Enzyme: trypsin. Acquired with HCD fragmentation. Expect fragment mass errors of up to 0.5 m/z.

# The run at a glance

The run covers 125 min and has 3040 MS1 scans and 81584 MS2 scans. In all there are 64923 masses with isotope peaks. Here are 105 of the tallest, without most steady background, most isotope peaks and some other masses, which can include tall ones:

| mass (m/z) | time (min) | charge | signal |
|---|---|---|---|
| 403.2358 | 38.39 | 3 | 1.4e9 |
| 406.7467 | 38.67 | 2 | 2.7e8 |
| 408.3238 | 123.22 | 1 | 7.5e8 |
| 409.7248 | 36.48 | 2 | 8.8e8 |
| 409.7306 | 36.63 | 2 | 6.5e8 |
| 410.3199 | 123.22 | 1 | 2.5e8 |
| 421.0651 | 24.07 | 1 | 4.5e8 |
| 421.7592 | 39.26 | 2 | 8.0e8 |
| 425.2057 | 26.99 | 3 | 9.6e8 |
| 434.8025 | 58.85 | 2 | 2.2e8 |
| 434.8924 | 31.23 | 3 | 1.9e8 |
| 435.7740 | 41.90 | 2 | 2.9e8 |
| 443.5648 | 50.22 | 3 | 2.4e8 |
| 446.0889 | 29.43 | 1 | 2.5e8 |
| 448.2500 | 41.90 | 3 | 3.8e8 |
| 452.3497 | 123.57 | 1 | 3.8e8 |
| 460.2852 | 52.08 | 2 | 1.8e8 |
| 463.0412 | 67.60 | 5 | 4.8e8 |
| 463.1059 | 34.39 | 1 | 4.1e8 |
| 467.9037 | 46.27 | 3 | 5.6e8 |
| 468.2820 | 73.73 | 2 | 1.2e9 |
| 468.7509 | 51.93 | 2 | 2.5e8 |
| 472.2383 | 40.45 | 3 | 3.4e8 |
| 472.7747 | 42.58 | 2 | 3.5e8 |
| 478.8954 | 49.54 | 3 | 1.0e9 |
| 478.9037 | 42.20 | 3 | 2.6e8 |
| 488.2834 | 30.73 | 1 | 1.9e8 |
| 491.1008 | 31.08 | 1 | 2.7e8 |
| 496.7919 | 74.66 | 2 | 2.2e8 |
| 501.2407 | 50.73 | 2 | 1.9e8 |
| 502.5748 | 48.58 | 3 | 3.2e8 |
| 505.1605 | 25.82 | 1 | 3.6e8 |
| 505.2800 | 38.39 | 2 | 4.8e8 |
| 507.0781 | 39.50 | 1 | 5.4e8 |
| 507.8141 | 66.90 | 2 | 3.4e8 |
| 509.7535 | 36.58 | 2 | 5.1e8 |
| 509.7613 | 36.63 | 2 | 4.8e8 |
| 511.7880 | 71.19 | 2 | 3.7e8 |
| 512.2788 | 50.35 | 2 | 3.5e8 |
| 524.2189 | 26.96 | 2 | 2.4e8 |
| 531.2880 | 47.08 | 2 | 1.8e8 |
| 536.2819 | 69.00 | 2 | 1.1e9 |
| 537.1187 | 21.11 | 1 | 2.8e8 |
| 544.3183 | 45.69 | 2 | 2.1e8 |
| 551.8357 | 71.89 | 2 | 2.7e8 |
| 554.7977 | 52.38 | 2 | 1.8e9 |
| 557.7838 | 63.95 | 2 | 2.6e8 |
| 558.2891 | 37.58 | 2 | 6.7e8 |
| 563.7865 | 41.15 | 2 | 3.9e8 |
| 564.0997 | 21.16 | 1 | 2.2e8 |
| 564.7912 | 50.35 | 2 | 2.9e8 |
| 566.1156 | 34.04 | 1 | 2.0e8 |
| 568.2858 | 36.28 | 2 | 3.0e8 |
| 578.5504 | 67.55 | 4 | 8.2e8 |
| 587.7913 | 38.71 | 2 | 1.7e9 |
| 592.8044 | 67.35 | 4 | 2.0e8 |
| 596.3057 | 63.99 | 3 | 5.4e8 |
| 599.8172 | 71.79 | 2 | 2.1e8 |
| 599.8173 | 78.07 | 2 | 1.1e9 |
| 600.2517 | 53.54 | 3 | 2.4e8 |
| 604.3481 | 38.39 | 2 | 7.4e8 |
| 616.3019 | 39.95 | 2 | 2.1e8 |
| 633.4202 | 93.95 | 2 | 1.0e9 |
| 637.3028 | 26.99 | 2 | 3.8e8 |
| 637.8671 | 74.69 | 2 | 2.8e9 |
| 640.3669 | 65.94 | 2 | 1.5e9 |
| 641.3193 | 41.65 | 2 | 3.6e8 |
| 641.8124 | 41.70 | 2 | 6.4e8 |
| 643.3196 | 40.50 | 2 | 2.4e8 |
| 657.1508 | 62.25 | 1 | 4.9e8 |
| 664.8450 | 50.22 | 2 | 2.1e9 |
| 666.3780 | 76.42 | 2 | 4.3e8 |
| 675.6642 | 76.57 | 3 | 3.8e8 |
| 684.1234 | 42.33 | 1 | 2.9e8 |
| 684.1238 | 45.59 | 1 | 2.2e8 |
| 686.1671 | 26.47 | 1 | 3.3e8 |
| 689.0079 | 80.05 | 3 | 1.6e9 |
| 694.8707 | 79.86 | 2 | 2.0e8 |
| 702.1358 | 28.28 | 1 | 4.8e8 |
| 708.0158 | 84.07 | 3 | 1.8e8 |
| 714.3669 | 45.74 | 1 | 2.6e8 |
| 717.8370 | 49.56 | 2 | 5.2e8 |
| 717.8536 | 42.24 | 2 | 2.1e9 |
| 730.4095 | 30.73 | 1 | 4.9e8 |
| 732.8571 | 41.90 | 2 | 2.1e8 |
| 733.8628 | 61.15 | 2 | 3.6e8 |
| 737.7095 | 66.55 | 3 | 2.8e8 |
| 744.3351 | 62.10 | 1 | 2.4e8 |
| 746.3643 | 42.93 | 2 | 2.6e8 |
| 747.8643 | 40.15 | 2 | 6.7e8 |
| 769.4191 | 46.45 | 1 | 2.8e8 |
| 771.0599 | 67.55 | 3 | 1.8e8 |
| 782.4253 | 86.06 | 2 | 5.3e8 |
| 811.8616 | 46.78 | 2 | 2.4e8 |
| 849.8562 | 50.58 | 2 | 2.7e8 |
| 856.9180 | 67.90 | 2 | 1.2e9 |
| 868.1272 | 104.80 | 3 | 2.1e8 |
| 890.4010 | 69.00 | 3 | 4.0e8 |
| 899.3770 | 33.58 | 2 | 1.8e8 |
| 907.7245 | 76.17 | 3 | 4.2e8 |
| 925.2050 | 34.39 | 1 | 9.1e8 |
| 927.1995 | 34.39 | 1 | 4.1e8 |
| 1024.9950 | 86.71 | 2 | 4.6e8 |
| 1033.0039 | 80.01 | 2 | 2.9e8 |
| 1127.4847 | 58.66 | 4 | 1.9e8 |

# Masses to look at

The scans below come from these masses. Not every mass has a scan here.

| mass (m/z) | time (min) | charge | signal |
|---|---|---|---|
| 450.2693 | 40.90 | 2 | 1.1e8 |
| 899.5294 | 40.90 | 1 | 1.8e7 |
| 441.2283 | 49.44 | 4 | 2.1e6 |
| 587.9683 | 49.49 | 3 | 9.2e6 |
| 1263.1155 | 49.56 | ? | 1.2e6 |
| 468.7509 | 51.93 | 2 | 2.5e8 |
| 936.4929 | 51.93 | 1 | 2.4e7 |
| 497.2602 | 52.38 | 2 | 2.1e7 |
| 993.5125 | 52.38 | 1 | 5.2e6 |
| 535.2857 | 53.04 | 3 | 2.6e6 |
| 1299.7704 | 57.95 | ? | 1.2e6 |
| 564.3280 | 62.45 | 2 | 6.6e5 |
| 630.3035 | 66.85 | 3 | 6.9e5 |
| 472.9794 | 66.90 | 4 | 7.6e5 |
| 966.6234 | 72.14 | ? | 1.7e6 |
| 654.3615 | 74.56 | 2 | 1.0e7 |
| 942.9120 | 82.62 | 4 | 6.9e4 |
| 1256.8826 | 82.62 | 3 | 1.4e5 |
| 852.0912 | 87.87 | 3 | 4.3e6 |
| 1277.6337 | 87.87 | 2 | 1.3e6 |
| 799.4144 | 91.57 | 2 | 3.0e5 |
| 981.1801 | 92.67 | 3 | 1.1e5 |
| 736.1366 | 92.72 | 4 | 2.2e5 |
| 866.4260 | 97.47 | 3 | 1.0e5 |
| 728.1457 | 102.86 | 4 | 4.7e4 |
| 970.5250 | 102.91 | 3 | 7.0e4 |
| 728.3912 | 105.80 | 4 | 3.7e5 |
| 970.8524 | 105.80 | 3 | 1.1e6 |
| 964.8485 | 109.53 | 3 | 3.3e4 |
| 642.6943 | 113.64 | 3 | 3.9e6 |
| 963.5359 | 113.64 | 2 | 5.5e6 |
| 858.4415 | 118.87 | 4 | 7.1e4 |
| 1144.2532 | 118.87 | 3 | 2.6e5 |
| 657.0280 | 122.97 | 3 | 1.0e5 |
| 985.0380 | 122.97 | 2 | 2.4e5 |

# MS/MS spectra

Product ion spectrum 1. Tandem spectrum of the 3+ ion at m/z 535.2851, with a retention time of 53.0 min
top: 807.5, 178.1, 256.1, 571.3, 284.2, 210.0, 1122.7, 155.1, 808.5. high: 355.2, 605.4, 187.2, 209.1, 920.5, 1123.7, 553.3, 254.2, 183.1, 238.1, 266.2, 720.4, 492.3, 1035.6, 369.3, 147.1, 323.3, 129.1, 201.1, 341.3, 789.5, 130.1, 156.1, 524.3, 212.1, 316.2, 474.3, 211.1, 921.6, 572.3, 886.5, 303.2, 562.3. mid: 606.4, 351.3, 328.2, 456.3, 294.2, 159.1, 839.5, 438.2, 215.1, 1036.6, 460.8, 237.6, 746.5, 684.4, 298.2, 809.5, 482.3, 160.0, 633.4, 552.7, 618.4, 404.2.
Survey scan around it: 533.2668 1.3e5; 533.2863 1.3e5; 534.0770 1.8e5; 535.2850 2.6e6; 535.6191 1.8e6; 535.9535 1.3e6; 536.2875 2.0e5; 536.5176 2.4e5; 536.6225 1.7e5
Hits:
1) LPGTLSDLSDLHAHK	very high, 99%
Assignments: {"y1-H2O": 129.1, "y1": 147.1, "a2": 183.1, "y2-H2O": 266.2, "y2": 284.2, "y5²⁺": 303.2, "a4": 341.3, "b4-H2O": 351.3, "y3": 355.2, "b4": 369.3, "y7²⁺": 404.2, "y8²⁺": 460.8, "y4-H2O": 474.3, "b5": 482.3, "y4": 492.3, "y5": 605.4, "y5 isotope": 606.4, "y11²⁺": 618.4, "b7": 684.4, "y6": 720.4, "y7": 807.5, "y7 isotope": 808.5, "y8": 920.5, "y8 isotope": 921.6, "y9": 1035.6, "y9 isotope": 1036.6, "y10": 1122.7, "y10 isotope": 1123.7}

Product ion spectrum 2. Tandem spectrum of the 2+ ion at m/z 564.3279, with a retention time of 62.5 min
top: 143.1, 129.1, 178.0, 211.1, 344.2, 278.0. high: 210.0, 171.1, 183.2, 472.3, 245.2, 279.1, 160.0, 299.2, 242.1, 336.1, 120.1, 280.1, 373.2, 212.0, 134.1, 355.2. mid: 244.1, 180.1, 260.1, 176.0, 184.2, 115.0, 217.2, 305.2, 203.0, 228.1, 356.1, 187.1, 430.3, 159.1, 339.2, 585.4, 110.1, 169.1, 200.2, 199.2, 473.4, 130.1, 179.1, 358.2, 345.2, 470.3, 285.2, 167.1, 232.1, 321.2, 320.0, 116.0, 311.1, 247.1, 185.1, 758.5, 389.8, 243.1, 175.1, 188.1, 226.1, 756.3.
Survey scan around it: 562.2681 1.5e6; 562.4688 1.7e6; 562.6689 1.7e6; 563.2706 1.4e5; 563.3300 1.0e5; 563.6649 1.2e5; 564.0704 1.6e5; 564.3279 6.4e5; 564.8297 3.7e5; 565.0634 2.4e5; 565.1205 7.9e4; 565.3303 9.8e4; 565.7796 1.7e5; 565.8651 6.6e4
Hits:
1) AVQMLIKPID	very high, 99%
Assignments: {"y1": 134.1, "a2": 143.1, "b2": 171.1, "y2": 247.1, "b3": 299.2, "y3": 344.2, "b4": 430.3, "y4": 472.3, "y4 isotope": 473.4, "y5": 585.4}

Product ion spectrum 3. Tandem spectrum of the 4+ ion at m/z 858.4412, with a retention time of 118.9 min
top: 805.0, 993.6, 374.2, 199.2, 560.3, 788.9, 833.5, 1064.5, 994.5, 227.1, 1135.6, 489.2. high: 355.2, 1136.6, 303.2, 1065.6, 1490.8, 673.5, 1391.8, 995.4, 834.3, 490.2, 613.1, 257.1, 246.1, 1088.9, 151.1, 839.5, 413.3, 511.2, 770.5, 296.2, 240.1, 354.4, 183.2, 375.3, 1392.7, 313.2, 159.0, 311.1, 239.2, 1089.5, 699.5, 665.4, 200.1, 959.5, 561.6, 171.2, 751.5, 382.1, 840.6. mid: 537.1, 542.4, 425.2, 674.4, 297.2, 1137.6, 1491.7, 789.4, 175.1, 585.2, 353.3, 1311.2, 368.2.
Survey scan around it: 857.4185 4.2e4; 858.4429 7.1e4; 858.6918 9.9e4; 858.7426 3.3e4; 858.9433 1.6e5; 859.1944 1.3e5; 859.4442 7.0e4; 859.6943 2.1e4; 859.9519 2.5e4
Hits:
1) LISVFSSPQELGASLAQLVVQQAAC(cam)C(cam)LADAGAR	very high, 99%
Assignments: {"y1": 175.1, "a2": 199.2, "b2": 227.1, "y2": 246.1, "b3-H2O": 296.2, "y3": 303.2, "y4": 374.2, "y4 isotope": 375.3, "b4": 413.3, "y5": 489.2, "b5-H2O or y6-H2O": 542.4, "y6 or b5": 560.3, "y7": 673.5, "y8": 833.5, "y8 isotope": 834.3, "b9": 959.5, "y9": 993.6, "y9 isotope": 994.5, "y10": 1064.5, "y10 isotope": 1065.6, "y11": 1135.6, "y11 isotope": 1136.6, "y13": 1391.8, "y14": 1490.8, "y14 isotope": 1491.7}

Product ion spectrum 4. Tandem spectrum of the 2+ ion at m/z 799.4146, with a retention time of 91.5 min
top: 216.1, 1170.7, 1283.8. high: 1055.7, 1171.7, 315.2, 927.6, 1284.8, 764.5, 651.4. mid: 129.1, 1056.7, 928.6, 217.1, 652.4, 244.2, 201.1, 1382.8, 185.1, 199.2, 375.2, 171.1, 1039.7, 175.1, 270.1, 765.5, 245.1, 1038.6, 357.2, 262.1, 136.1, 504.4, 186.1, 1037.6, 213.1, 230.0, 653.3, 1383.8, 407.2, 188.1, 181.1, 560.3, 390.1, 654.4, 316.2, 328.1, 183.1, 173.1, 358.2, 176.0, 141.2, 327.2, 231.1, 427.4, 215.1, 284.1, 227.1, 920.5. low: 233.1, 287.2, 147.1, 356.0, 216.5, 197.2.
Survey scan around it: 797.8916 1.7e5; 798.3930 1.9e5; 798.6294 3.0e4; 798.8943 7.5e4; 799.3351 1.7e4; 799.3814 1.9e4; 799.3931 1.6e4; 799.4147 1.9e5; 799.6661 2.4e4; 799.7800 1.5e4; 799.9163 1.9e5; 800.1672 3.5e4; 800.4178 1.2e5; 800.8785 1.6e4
Hits:
1) TNVLDQYIFELSR	very high, 99%
Assignments: {"immonium Y": 136.1, "y1": 175.1, "a2": 188.1, "b2-NH3": 199.2, "b2": 216.1, "y2-H2O": 244.2, "y2": 262.1, "a3": 287.2, "b3": 315.2, "y3": 375.2, "y4": 504.4, "y5": 651.4, "y6": 764.5, "y6 isotope": 765.5, "y7": 927.6, "y7 isotope": 928.6, "y8-H2O": 1037.6, "y8-NH3": 1038.6, "y8": 1055.7, "y8 isotope": 1056.7, "y9": 1170.7, "y9 isotope": 1171.7, "y10": 1283.8, "y10 isotope": 1284.8, "y11": 1382.8, "y11 isotope": 1383.8}

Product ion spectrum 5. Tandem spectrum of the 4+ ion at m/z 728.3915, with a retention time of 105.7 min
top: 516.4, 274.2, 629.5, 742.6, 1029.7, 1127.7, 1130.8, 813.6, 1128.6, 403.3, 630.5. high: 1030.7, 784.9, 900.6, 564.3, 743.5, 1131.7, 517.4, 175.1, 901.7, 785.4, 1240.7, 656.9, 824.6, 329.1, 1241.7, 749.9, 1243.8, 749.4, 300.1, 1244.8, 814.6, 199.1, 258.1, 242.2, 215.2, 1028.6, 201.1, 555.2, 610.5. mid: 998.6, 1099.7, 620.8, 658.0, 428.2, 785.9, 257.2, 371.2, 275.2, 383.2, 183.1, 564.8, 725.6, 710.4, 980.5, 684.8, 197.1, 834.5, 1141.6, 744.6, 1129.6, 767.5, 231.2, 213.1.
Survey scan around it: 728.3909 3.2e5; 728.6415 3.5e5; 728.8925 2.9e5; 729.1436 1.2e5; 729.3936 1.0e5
Hits:
1) VN(deam)GRPLADSSELQEAVLTESALLLEVR	high, 95%
Assignments: {"y1": 175.1, "b2-H2O": 197.1, "b2": 215.2, "y2-NH3": 257.2, "y2": 274.2, "y3": 403.3, "b4": 428.2, "y4": 516.4, "y4 isotope": 517.4, "b11²⁺": 564.3, "a6": 610.5, "b12²⁺": 620.8, "y5": 629.5, "b13²⁺": 684.8, "y6-NH3": 725.6, "y6": 742.6, "y6 isotope": 743.5, "b14²⁺": 749.4, "b15²⁺": 784.9, "y7": 813.6, "y7 isotope": 814.6, "b8": 824.6, "b16²⁺": 834.5, "y8": 900.6, "b10-H2O": 980.5, "b10": 998.6, "y9": 1029.7, "y9 isotope": 1030.7, "b11": 1127.7, "b11 isotope": 1128.6, "y10": 1130.8, "y10 isotope": 1131.7, "b22²⁺": 1141.6, "b12": 1240.7, "b12 isotope": 1241.7, "y11": 1243.8, "y11 isotope": 1244.8}

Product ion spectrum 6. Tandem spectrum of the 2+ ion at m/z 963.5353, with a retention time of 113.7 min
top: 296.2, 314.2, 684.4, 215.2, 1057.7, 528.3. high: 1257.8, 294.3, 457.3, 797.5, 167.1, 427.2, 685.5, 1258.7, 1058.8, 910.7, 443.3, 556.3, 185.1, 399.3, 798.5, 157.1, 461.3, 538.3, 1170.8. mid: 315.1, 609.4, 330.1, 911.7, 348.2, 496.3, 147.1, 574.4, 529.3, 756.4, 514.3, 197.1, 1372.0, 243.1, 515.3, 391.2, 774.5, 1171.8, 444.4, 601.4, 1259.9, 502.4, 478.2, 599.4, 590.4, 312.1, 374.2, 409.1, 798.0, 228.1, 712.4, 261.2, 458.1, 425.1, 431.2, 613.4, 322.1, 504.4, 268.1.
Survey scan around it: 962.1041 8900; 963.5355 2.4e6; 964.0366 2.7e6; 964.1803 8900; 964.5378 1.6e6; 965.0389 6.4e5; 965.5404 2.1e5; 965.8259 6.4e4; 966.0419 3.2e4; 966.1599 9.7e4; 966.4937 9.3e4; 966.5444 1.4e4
Hits:
1) ELPSEISIFLLGVAYFK	very high, 99%
Assignments: {"y1": 147.1, "a2": 215.2, "b2": 243.1, "y2": 294.3, "a3": 312.1, "b3-H2O": 322.1, "a4": 399.3, "b4": 427.2, "y3": 457.3, "y3 isotope": 458.1, "y4": 528.3, "y4 isotope": 529.3, "b5-H2O": 538.3, "b5": 556.3, "y5-H2O": 609.4, "y6": 684.4, "b7": 756.4, "y7": 797.5, "y8": 910.7, "y8 isotope": 911.7, "y9": 1057.7, "y9 isotope": 1058.8, "y10": 1170.8, "y10 isotope": 1171.8, "y11": 1257.8, "y11 isotope": 1258.7}

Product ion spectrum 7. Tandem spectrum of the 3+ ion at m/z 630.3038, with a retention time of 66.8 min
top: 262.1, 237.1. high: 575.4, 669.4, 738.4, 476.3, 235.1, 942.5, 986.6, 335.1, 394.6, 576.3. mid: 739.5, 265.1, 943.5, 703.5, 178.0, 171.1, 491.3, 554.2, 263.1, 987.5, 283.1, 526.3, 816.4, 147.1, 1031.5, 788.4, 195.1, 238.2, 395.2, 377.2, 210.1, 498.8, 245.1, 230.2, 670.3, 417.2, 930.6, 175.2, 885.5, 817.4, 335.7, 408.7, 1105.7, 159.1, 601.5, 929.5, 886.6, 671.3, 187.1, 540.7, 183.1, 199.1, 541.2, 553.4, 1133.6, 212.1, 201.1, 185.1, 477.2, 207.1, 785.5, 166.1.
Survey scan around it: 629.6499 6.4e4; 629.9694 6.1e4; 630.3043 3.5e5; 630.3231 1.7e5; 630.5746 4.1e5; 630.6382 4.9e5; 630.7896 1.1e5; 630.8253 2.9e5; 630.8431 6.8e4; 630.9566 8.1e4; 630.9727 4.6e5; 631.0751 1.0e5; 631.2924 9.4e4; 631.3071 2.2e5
Hits:
1) EPAHHDFLGFYVVDSR	very high, 98%
Assignments: {"y1": 175.2, "a2": 199.1, "y2": 262.1, "y3": 377.2, "b4-H2O": 417.2, "y4": 476.3, "y4 isotope": 477.2, "y5": 575.4, "b6-H2O": 669.4, "b6-H2O isotope": 670.3, "y6": 738.4, "y6 isotope": 739.5, "b7-H2O": 816.4, "y7": 885.5, "b8-H2O": 929.5, "y8": 942.5, "y8 isotope": 943.5, "b10-H2O": 1133.6}

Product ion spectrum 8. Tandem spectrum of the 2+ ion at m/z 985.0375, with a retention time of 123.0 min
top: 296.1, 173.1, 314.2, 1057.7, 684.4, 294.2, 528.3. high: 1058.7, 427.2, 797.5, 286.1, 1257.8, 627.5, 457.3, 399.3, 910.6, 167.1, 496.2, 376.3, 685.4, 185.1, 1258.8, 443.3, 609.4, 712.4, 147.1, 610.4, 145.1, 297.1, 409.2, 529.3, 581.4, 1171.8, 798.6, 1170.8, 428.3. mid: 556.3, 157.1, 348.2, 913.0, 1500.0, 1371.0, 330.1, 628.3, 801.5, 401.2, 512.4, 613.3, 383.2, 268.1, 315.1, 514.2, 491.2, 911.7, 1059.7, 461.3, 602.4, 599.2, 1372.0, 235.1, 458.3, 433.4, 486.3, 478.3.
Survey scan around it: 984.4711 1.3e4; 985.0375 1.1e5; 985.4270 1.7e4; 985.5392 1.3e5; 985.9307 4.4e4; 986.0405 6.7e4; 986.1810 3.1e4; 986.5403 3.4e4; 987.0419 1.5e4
Relative to scan 6, the neutral mass is about 43.00 Da heavier. The peaks in common include that scan's y3, y4, y6, y7, y8, y9, y10 and y11. Moved by the same mass: scan 6's b2 to 286.1, b5 to 599.2.
Hits:
1) (carb)-ELPSEISIFLLGVAYFK	high, 85%
Assignments: {"a1": 145.1, "y1": 147.1, "b1": 173.1, "b2-H2O": 268.1, "b2": 286.1, "y2": 294.2, "b3": 383.2, "y3": 457.3, "y3 isotope": 458.3, "y4": 528.3, "y4 isotope": 529.3, "b5-H2O": 581.4, "b5": 599.2, "y5-H2O": 609.4, "y5": 627.5, "y5 isotope": 628.3, "y6": 684.4, "y6 isotope": 685.4, "b6": 712.4, "y7": 797.5, "y7 isotope": 798.6, "y8": 910.6, "y8 isotope": 911.7, "y9": 1057.7, "y9 isotope": 1058.7, "y10": 1170.8, "y11": 1257.8, "y11 isotope": 1258.8, "y13": 1500.0}

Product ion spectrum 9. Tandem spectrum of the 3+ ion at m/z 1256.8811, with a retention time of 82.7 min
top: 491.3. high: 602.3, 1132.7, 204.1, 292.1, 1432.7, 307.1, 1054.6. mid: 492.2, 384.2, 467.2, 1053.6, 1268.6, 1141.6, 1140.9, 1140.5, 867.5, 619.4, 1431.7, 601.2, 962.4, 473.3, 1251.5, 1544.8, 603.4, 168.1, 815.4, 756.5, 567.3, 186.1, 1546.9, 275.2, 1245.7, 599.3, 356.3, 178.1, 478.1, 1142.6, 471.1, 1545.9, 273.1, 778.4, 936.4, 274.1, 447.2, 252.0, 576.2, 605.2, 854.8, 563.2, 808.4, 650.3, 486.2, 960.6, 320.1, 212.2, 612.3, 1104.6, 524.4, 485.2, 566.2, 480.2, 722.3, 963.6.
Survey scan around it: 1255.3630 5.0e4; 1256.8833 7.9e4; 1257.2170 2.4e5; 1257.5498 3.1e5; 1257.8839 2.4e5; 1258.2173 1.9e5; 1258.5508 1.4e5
Hits:
1) PSAQTGIC(cam)M(ox)AVEGDNC(cam)VFDGVIYQSGETFQPSC(cam)K	high, 90%
Assignments: {"y2": 307.1, "a4": 356.3, "b4": 384.2, "b5-H2O": 467.2, "y4-H2O": 473.3, "b5": 485.2, "y4": 491.3, "y4 isotope": 492.2, "b6-H2O": 524.4, "y5-H2O": 601.2, "y5-NH3": 602.3, "y5-NH3 isotope": 603.4, "y5": 619.4, "b8": 815.4, "y7": 867.5, "b9": 962.4, "y9": 1053.6, "b20-H2O²⁺": 1054.6, "b11": 1132.7, "y10": 1140.5, "y22-H2O²⁺": 1245.7, "y11": 1268.6, "y12": 1431.7, "y13": 1544.8, "y13 isotope": 1545.9}

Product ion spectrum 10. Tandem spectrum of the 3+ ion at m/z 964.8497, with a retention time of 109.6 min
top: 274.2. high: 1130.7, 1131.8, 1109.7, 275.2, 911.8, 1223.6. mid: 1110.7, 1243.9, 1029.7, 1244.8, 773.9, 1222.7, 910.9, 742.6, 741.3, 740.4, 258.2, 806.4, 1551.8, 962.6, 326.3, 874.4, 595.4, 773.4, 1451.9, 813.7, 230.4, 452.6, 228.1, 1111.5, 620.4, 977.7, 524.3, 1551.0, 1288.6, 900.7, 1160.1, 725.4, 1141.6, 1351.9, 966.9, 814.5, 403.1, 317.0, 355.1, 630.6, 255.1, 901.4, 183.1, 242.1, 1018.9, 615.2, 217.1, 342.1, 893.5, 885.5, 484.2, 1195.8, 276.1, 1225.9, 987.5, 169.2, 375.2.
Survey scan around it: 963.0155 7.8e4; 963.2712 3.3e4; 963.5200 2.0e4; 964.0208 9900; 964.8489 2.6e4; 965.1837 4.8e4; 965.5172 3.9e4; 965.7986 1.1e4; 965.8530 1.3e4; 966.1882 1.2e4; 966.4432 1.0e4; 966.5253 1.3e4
Against scan 5, the neutral mass is about 18.01 Da lighter. The peaks in common include that scan's y2, y6, y7, y8, y9, y10 and y11. Shifted by that mass, divided by the ion's charge: scan 5's b8 to 806.4, b11 to 1109.7, b12 to 1222.7, b14²⁺ to 740.4.
Hits:
1) VN(-nh3)GRPLADSSELQEAVLTESALLLEVR	moderate, 70%
Assignments: {"a2": 169.2, "y2": 274.2, "b6": 620.4, "b14²⁺": 740.4, "y6": 742.6, "b8": 806.4, "y7": 813.7, "b9": 893.5, "y8": 900.7, "b10-H2O": 962.6, "y9": 1029.7, "b11": 1109.7, "b11 isotope": 1110.7, "y10": 1130.7, "y10 isotope": 1131.8, "b12": 1222.7, "y11-H2O": 1225.9, "y11": 1243.9, "y11 isotope": 1244.8}

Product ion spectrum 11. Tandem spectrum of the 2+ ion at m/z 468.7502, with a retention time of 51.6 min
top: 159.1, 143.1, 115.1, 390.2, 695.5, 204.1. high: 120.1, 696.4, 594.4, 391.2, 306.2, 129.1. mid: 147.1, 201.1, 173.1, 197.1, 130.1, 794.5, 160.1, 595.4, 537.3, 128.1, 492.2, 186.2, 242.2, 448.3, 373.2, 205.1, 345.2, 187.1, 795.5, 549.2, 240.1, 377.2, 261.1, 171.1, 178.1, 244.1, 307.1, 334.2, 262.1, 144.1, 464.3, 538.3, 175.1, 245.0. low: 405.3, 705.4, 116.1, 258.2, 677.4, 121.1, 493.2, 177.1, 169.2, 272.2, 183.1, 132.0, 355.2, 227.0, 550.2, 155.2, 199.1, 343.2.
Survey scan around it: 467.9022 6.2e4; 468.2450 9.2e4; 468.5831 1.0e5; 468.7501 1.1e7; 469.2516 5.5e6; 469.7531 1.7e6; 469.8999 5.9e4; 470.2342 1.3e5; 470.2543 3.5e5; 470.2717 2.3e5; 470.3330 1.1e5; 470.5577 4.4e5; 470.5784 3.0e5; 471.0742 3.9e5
Hits:
1) AAVTGFWGK	very high, 99%
Assignments: {"a2": 115.1, "immonium F": 120.1, "y1-H2O": 129.1, "b2": 143.1, "y1": 147.1, "immonium W": 159.1, "y2-H2O": 186.2, "y2": 204.1, "b3": 242.2, "b4": 343.2, "y3-NH3": 373.2, "y3": 390.2, "y4": 537.3, "y5": 594.4, "y5 isotope": 595.4, "y6-H2O": 677.4, "y6": 695.5, "y6 isotope": 696.4, "a7": 705.4, "y7": 794.5}

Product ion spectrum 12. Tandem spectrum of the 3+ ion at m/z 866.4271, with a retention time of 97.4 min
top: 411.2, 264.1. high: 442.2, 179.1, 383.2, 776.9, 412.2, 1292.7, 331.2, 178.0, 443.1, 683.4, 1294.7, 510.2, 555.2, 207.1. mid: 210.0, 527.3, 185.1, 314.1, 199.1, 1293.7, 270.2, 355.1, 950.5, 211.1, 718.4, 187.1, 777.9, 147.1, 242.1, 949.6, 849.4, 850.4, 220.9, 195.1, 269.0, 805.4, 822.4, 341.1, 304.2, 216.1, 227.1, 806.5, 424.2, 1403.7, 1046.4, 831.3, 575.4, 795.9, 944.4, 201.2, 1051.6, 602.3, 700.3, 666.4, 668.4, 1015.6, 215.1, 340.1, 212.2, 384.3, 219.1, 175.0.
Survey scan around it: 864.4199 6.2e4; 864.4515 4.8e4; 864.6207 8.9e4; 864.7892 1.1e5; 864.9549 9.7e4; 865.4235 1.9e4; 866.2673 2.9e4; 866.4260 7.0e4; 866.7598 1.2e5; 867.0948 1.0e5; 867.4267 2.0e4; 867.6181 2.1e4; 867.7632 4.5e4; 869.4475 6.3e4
Hits:
1) (carb)-YGFVLPESQIQPTC(cam)EETMLAIK	high, 90%
Assignments: {"y1": 147.1, "a1": 179.1, "b1": 207.1, "b2": 264.1, "y3": 331.2, "a3": 383.2, "b3": 411.2, "b3 isotope": 412.2, "b4": 510.2, "y5": 575.4, "y7": 805.4, "y14²⁺ or b7-H2O": 831.3, "b7": 849.4, "y11": 1292.7, "y11 isotope": 1293.7, "y12-NH3": 1403.7}

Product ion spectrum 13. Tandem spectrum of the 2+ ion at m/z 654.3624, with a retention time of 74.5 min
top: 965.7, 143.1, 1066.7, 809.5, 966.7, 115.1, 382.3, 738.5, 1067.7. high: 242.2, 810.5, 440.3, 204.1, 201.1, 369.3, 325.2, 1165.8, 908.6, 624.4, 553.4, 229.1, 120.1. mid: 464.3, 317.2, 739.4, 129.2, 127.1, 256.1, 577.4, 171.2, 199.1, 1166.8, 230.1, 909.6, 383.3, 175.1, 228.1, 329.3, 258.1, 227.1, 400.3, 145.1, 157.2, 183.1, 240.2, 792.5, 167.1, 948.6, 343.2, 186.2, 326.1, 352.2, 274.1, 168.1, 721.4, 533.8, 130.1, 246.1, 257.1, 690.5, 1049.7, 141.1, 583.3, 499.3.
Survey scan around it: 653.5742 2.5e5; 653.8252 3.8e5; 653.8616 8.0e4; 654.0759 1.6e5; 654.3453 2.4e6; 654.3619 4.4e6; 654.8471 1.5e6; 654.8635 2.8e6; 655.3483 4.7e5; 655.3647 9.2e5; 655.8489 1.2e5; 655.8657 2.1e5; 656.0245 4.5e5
Hits:
1) (carb)-TPTGEHVVLRR	high, 85%
2) LRVAFFSSGPAR	very low, 10%
Another sequence also explains some of the peaks.
Assignments, taking the likeliest candidate: {"b1": 145.1, "y1-H2O": 157.2, "y1": 175.1, "b2": 242.2, "b3-H2O": 325.2, "b3": 343.2, "b4-H2O": 382.3, "b4-H2O isotope": 383.3, "b4": 400.3, "y7": 908.6, "y7 isotope": 909.6, "y8-NH3": 948.6, "y8": 965.7, "y8 isotope": 966.7, "y9-NH3": 1049.7, "y9": 1066.7, "y9 isotope": 1067.7}

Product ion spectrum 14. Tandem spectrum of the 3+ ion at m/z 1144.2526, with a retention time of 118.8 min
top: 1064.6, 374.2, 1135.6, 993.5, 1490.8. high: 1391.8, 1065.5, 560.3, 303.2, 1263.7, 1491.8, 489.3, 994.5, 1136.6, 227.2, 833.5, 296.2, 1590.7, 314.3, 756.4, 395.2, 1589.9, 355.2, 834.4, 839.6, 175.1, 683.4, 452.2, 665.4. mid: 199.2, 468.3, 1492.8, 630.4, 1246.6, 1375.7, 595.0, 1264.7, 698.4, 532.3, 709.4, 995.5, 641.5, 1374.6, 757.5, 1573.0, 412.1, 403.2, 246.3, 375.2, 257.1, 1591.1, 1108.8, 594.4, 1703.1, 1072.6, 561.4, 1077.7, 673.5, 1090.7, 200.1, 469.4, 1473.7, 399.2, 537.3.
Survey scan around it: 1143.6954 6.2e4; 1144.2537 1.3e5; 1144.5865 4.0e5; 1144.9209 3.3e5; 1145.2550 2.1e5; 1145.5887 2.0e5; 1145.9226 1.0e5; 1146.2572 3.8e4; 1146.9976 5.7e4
Same neutral mass as scan 3, at another charge and at about the same time. Recurring here: scan 3's y5, y7, y8, y9, y10, y11, y13 and y14.
Hits:
1) LISVFSSPQELGASLAQLVVQQAAC(cam)C(cam)LADAGAR	very high, 99%
Assignments: {"y1": 175.1, "a2": 199.2, "b2": 227.2, "y2": 246.3, "y3": 303.2, "b3": 314.3, "y4": 374.2, "y4 isotope": 375.2, "y5": 489.3, "y6": 560.3, "y6 isotope": 561.4, "y7": 673.5, "y8": 833.5, "y9": 993.5, "y9 isotope": 994.5, "y10": 1064.6, "y10 isotope": 1065.5, "y11": 1135.6, "y11 isotope": 1136.6, "y12-NH3": 1246.6, "y12": 1263.7, "y12 isotope": 1264.7, "y13-NH3": 1374.6, "y13-NH3 isotope": 1375.7, "y13": 1391.8, "y14-NH3": 1473.7, "y14": 1490.8, "y14 isotope": 1491.8, "y15": 1589.9, "y15 isotope": 1590.7}

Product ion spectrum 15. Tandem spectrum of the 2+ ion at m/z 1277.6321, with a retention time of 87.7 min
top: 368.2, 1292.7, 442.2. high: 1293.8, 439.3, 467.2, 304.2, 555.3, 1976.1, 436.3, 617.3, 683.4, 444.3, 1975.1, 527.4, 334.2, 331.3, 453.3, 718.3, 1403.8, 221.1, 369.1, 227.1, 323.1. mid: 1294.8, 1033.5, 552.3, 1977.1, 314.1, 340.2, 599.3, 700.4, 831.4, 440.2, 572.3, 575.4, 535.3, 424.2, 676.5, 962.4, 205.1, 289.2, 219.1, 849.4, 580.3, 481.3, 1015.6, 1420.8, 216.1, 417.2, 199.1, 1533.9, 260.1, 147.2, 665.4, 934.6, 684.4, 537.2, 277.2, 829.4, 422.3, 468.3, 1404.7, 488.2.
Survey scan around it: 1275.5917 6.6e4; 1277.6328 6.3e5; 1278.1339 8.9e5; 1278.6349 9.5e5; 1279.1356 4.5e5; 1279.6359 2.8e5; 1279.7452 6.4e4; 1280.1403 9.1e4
Compared with scan 12, the neutral mass is about 43.01 Da lighter. Shared peaks include scan 12's y1, y3, y5 and y11. Moved by the same mass: scan 12's b2 to 221.1, b3 to 368.2, b4 to 467.2.
Hits:
1) YGFVLPESQIQPTC(cam)EETMLAIK	very high, 99%
Assignments: {"y1": 147.2, "b2": 221.1, "y2": 260.1, "y3": 331.3, "a3": 340.2, "b3": 368.2, "b3 isotope": 369.1, "a4": 439.3, "y4": 444.3, "b4": 467.2, "b4 isotope": 468.3, "a5": 552.3, "y5": 575.4, "b5": 580.3, "y6": 676.5, "y14²⁺": 831.4, "y8": 934.6, "y11": 1292.7, "y11 isotope": 1293.8, "y12": 1420.8, "y13": 1533.9, "y17": 1975.1, "y17 isotope": 1976.1}

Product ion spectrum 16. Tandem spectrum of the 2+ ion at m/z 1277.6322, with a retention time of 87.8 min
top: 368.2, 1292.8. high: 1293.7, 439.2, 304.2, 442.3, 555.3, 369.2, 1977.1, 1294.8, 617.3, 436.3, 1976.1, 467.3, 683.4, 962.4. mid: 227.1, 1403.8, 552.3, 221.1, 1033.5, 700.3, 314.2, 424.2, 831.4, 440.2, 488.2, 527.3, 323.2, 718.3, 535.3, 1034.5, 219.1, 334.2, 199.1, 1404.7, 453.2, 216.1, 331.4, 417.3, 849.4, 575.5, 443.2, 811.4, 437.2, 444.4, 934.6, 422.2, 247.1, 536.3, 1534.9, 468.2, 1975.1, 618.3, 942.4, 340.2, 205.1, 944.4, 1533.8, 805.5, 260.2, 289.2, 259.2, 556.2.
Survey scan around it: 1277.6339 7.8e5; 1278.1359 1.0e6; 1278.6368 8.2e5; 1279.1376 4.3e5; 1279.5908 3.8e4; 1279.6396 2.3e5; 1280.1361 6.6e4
Same precursor as scan 15 and at about the same time. The peaks in common include scan 15's y2, y3, y5, y8, y11, y13, y14²⁺ and y17.
Hits:
1) YGFVLPESQIQPTC(cam)EETMLAIK	very high, 99%
Assignments: {"b2": 221.1, "y2": 260.2, "y3-NH3": 314.2, "y3": 331.4, "a3": 340.2, "b3": 368.2, "b3 isotope": 369.2, "a4": 439.2, "b4": 467.3, "a5": 552.3, "y5": 575.5, "y7": 805.5, "y14²⁺": 831.4, "y8": 934.6, "y11": 1292.8, "y11 isotope": 1293.7, "y12-NH3": 1403.8, "y12-NH3 isotope": 1404.7, "y13": 1533.8, "y13 isotope": 1534.9, "y17": 1975.1}

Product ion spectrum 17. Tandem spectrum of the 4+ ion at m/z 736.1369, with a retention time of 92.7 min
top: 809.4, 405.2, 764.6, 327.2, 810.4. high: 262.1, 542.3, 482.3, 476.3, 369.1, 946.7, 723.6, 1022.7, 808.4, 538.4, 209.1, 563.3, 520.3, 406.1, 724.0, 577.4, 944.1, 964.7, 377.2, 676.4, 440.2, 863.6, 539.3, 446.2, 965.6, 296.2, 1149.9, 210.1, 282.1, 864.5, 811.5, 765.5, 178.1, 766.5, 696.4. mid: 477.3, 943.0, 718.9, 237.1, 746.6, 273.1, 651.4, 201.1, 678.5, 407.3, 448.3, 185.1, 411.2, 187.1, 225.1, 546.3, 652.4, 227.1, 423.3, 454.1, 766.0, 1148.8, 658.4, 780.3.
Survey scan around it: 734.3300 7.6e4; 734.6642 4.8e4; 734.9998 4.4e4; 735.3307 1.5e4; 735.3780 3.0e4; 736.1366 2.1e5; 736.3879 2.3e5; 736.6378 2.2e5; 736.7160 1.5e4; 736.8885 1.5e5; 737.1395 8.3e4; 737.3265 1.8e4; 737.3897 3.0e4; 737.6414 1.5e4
Hits:
1) LLSHSLLVTLAC(cam)HLPNDFTPAVHASLD	very high, 99%
Assignments: {"b2": 227.1, "b3-H2O": 296.2, "y4": 405.2, "y4 isotope": 406.1, "a4 or b8-H2O²⁺": 423.3, "b5-H2O or b14³⁺": 520.3, "b5": 538.4, "y5": 542.3, "b6": 651.4, "b13²⁺": 723.6, "b7-H2O": 746.6, "b7 or y21³⁺": 764.6, "y8": 809.4, "y8 isotope": 810.4, "b8": 863.6, "b17²⁺": 943.0, "b9": 964.7, "b11": 1148.8}

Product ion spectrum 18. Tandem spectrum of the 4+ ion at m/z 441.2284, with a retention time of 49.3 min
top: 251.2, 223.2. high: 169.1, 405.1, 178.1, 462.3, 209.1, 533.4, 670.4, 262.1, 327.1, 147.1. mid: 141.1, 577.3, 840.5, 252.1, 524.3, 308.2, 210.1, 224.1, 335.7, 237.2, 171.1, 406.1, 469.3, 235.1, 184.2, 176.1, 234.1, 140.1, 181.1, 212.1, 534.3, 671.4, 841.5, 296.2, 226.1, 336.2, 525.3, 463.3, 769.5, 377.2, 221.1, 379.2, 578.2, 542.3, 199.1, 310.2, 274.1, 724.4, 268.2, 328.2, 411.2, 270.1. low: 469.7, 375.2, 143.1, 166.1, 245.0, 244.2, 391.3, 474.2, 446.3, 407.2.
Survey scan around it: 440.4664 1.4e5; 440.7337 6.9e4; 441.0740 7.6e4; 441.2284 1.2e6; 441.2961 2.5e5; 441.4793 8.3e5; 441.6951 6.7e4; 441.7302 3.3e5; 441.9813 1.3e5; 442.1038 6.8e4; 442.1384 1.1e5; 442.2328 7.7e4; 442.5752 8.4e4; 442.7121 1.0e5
Hits:
1) HLPNDFTPAVHASLDK	very high, 99%
Assignments: {"y1": 147.1, "a2": 223.2, "y2-H2O": 244.2, "b2": 251.2, "y2": 262.1, "y6²⁺": 335.7, "y3": 375.2, "y4 or b4": 462.3, "y9²⁺": 469.3, "y5": 533.4, "y5 isotope": 534.3, "b5": 577.3, "b5 isotope": 578.2, "y6": 670.4, "y6 isotope": 671.4, "b6": 724.4, "y7": 769.5, "y8": 840.5, "y8 isotope": 841.5}

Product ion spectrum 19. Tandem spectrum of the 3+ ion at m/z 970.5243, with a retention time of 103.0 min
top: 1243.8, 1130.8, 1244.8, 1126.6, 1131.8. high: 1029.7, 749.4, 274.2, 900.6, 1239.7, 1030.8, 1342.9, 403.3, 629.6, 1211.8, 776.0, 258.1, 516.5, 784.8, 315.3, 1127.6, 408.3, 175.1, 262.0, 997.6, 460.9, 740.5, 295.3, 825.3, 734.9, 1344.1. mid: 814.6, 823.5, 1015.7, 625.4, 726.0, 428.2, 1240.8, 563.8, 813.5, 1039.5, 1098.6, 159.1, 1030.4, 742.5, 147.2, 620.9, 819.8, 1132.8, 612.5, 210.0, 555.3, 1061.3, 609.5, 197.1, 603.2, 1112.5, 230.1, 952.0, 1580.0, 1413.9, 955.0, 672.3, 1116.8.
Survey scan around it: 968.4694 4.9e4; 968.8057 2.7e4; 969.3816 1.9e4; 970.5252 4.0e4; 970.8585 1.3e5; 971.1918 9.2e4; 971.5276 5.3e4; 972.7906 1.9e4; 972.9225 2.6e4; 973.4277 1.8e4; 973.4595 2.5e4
Against scan 5, this peptide measures about 0.99 Da lighter. The peaks in common include that scan's y4, y5, y6, y7, y8, y9, y10 and y11.
Hits:
1) VNGRPLADSSELQEAVLTESALLLEVR	very high, 99%
Assignments: {"y1": 175.1, "b2-NH3": 197.1, "y2": 274.2, "y5²⁺": 315.3, "y3": 403.3, "y4": 516.5, "b11²⁺": 563.8, "y5-NH3": 612.5, "y5": 629.6, "y6": 742.5, "b14²⁺": 749.4, "b15²⁺": 784.8, "y7": 813.5, "b8": 823.5, "y8": 900.6, "b10": 997.6, "y9": 1029.7, "a11": 1098.6, "b11": 1126.6, "b11 isotope": 1127.6, "y10": 1130.8, "y10 isotope": 1131.8, "b12": 1239.7, "b12 isotope": 1240.8, "y11": 1243.8, "y11 isotope": 1244.8, "y12": 1342.9, "y12 isotope": 1344.1, "y13": 1413.9}

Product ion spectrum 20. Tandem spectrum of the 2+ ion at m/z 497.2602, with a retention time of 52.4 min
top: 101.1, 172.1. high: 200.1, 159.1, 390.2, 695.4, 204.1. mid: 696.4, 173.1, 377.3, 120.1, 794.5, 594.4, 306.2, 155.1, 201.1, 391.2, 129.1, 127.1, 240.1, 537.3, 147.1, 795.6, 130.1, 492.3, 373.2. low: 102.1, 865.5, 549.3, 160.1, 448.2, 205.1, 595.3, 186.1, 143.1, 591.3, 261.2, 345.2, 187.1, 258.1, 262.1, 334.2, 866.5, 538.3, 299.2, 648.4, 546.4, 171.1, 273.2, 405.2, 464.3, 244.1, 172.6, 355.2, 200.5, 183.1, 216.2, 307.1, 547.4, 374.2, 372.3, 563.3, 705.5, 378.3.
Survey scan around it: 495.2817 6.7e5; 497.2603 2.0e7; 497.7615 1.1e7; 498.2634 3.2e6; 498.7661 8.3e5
Relative to scan 11, the neutral mass is about 57.02 Da heavier. The peaks in common include that scan's y1, y2, y3, y4, y5, y6 and y7. Moved by the same mass: that scan's b2 to 200.1, b3 to 299.2.
Hits:
1) (cam)-AAVTGFWGK	high, 85%
Assignments: {"a1": 101.1, "immonium F": 120.1, "b1": 129.1, "y1": 147.1, "immonium W": 159.1, "a2": 172.1, "y2-H2O": 186.1, "b2": 200.1, "y2": 204.1, "b3": 299.2, "y3-NH3": 373.2, "y3": 390.2, "y3 isotope": 391.2, "y4": 537.3, "y4 isotope": 538.3, "y5": 594.4, "y5 isotope": 595.3, "y6": 695.4, "y6 isotope": 696.4, "y7": 794.5, "y7 isotope": 795.6, "y8": 865.5, "y8 isotope": 866.5}

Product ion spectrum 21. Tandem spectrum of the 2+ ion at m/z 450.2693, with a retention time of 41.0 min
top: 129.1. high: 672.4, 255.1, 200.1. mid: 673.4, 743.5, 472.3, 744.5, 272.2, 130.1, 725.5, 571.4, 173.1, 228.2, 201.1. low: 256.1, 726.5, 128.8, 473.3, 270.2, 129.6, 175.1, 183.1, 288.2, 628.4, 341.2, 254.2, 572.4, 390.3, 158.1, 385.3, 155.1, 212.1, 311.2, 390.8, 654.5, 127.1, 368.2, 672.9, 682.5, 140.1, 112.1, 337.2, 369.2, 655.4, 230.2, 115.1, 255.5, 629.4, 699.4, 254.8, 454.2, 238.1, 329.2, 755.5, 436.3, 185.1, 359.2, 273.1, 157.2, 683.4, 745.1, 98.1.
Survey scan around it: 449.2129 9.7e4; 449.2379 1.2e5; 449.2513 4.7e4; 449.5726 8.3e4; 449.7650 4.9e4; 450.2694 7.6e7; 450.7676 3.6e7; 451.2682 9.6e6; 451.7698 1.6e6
Hits:
1) KVPESLAR	high, 85%
Assignments: {"y1-NH3": 158.1, "y1": 175.1, "a2": 200.1, "y3-H2O": 341.2, "y6": 672.4, "b7": 725.5}

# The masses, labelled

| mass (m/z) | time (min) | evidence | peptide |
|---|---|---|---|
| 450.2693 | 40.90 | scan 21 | KVPESLAR |
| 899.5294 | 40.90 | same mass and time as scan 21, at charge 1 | KVPESLAR |
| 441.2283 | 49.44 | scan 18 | HLPNDFTPAVHASLDK |
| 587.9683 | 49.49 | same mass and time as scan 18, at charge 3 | HLPNDFTPAVHASLDK |
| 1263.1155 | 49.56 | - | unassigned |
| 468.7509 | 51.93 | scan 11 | AAVTGFWGK |
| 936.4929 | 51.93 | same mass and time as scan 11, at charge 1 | AAVTGFWGK |
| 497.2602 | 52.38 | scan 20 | (cam)-AAVTGFWGK |
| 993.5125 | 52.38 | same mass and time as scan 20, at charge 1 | (cam)-AAVTGFWGK |
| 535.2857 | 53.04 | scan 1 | LPGTLSDLSDLHAHK |
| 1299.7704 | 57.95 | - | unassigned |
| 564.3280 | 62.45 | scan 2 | AVQMLIKPID |
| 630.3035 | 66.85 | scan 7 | EPAHHDFLGFYVVDSR |
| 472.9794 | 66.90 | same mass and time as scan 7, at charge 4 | EPAHHDFLGFYVVDSR |
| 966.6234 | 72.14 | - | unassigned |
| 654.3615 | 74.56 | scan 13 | (carb)-TPTGEHVVLRR |
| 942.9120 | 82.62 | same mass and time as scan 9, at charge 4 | PSAQTGIC(cam)M(ox)AVEGDNC(cam)VFDGVIYQSGETFQPSC(cam)K |
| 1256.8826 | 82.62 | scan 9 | PSAQTGIC(cam)M(ox)AVEGDNC(cam)VFDGVIYQSGETFQPSC(cam)K |
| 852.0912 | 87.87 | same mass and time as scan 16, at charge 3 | YGFVLPESQIQPTC(cam)EETMLAIK |
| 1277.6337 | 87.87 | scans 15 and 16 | YGFVLPESQIQPTC(cam)EETMLAIK |
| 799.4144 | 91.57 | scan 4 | TNVLDQYIFELSR |
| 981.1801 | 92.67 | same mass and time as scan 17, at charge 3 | LLSHSLLVTLAC(cam)HLPNDFTPAVHASLD |
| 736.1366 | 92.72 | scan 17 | LLSHSLLVTLAC(cam)HLPNDFTPAVHASLD |
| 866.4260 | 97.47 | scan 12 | (carb)-YGFVLPESQIQPTC(cam)EETMLAIK |
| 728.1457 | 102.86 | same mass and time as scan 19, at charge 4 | VNGRPLADSSELQEAVLTESALLLEVR |
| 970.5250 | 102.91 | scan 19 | VNGRPLADSSELQEAVLTESALLLEVR |
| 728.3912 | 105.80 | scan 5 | VN(deam)GRPLADSSELQEAVLTESALLLEVR |
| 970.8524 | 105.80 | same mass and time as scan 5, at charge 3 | VN(deam)GRPLADSSELQEAVLTESALLLEVR |
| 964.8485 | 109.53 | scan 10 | VN(-nh3)GRPLADSSELQEAVLTESALLLEVR (uncertain) |
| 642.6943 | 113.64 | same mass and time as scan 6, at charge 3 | ELPSEISIFLLGVAYFK |
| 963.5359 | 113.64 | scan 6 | ELPSEISIFLLGVAYFK |
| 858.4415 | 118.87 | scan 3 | LISVFSSPQELGASLAQLVVQQAAC(cam)C(cam)LADAGAR |
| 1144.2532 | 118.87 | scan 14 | LISVFSSPQELGASLAQLVVQQAAC(cam)C(cam)LADAGAR |
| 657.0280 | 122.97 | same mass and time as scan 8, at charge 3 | (carb)-ELPSEISIFLLGVAYFK |
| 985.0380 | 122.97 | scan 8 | (carb)-ELPSEISIFLLGVAYFK |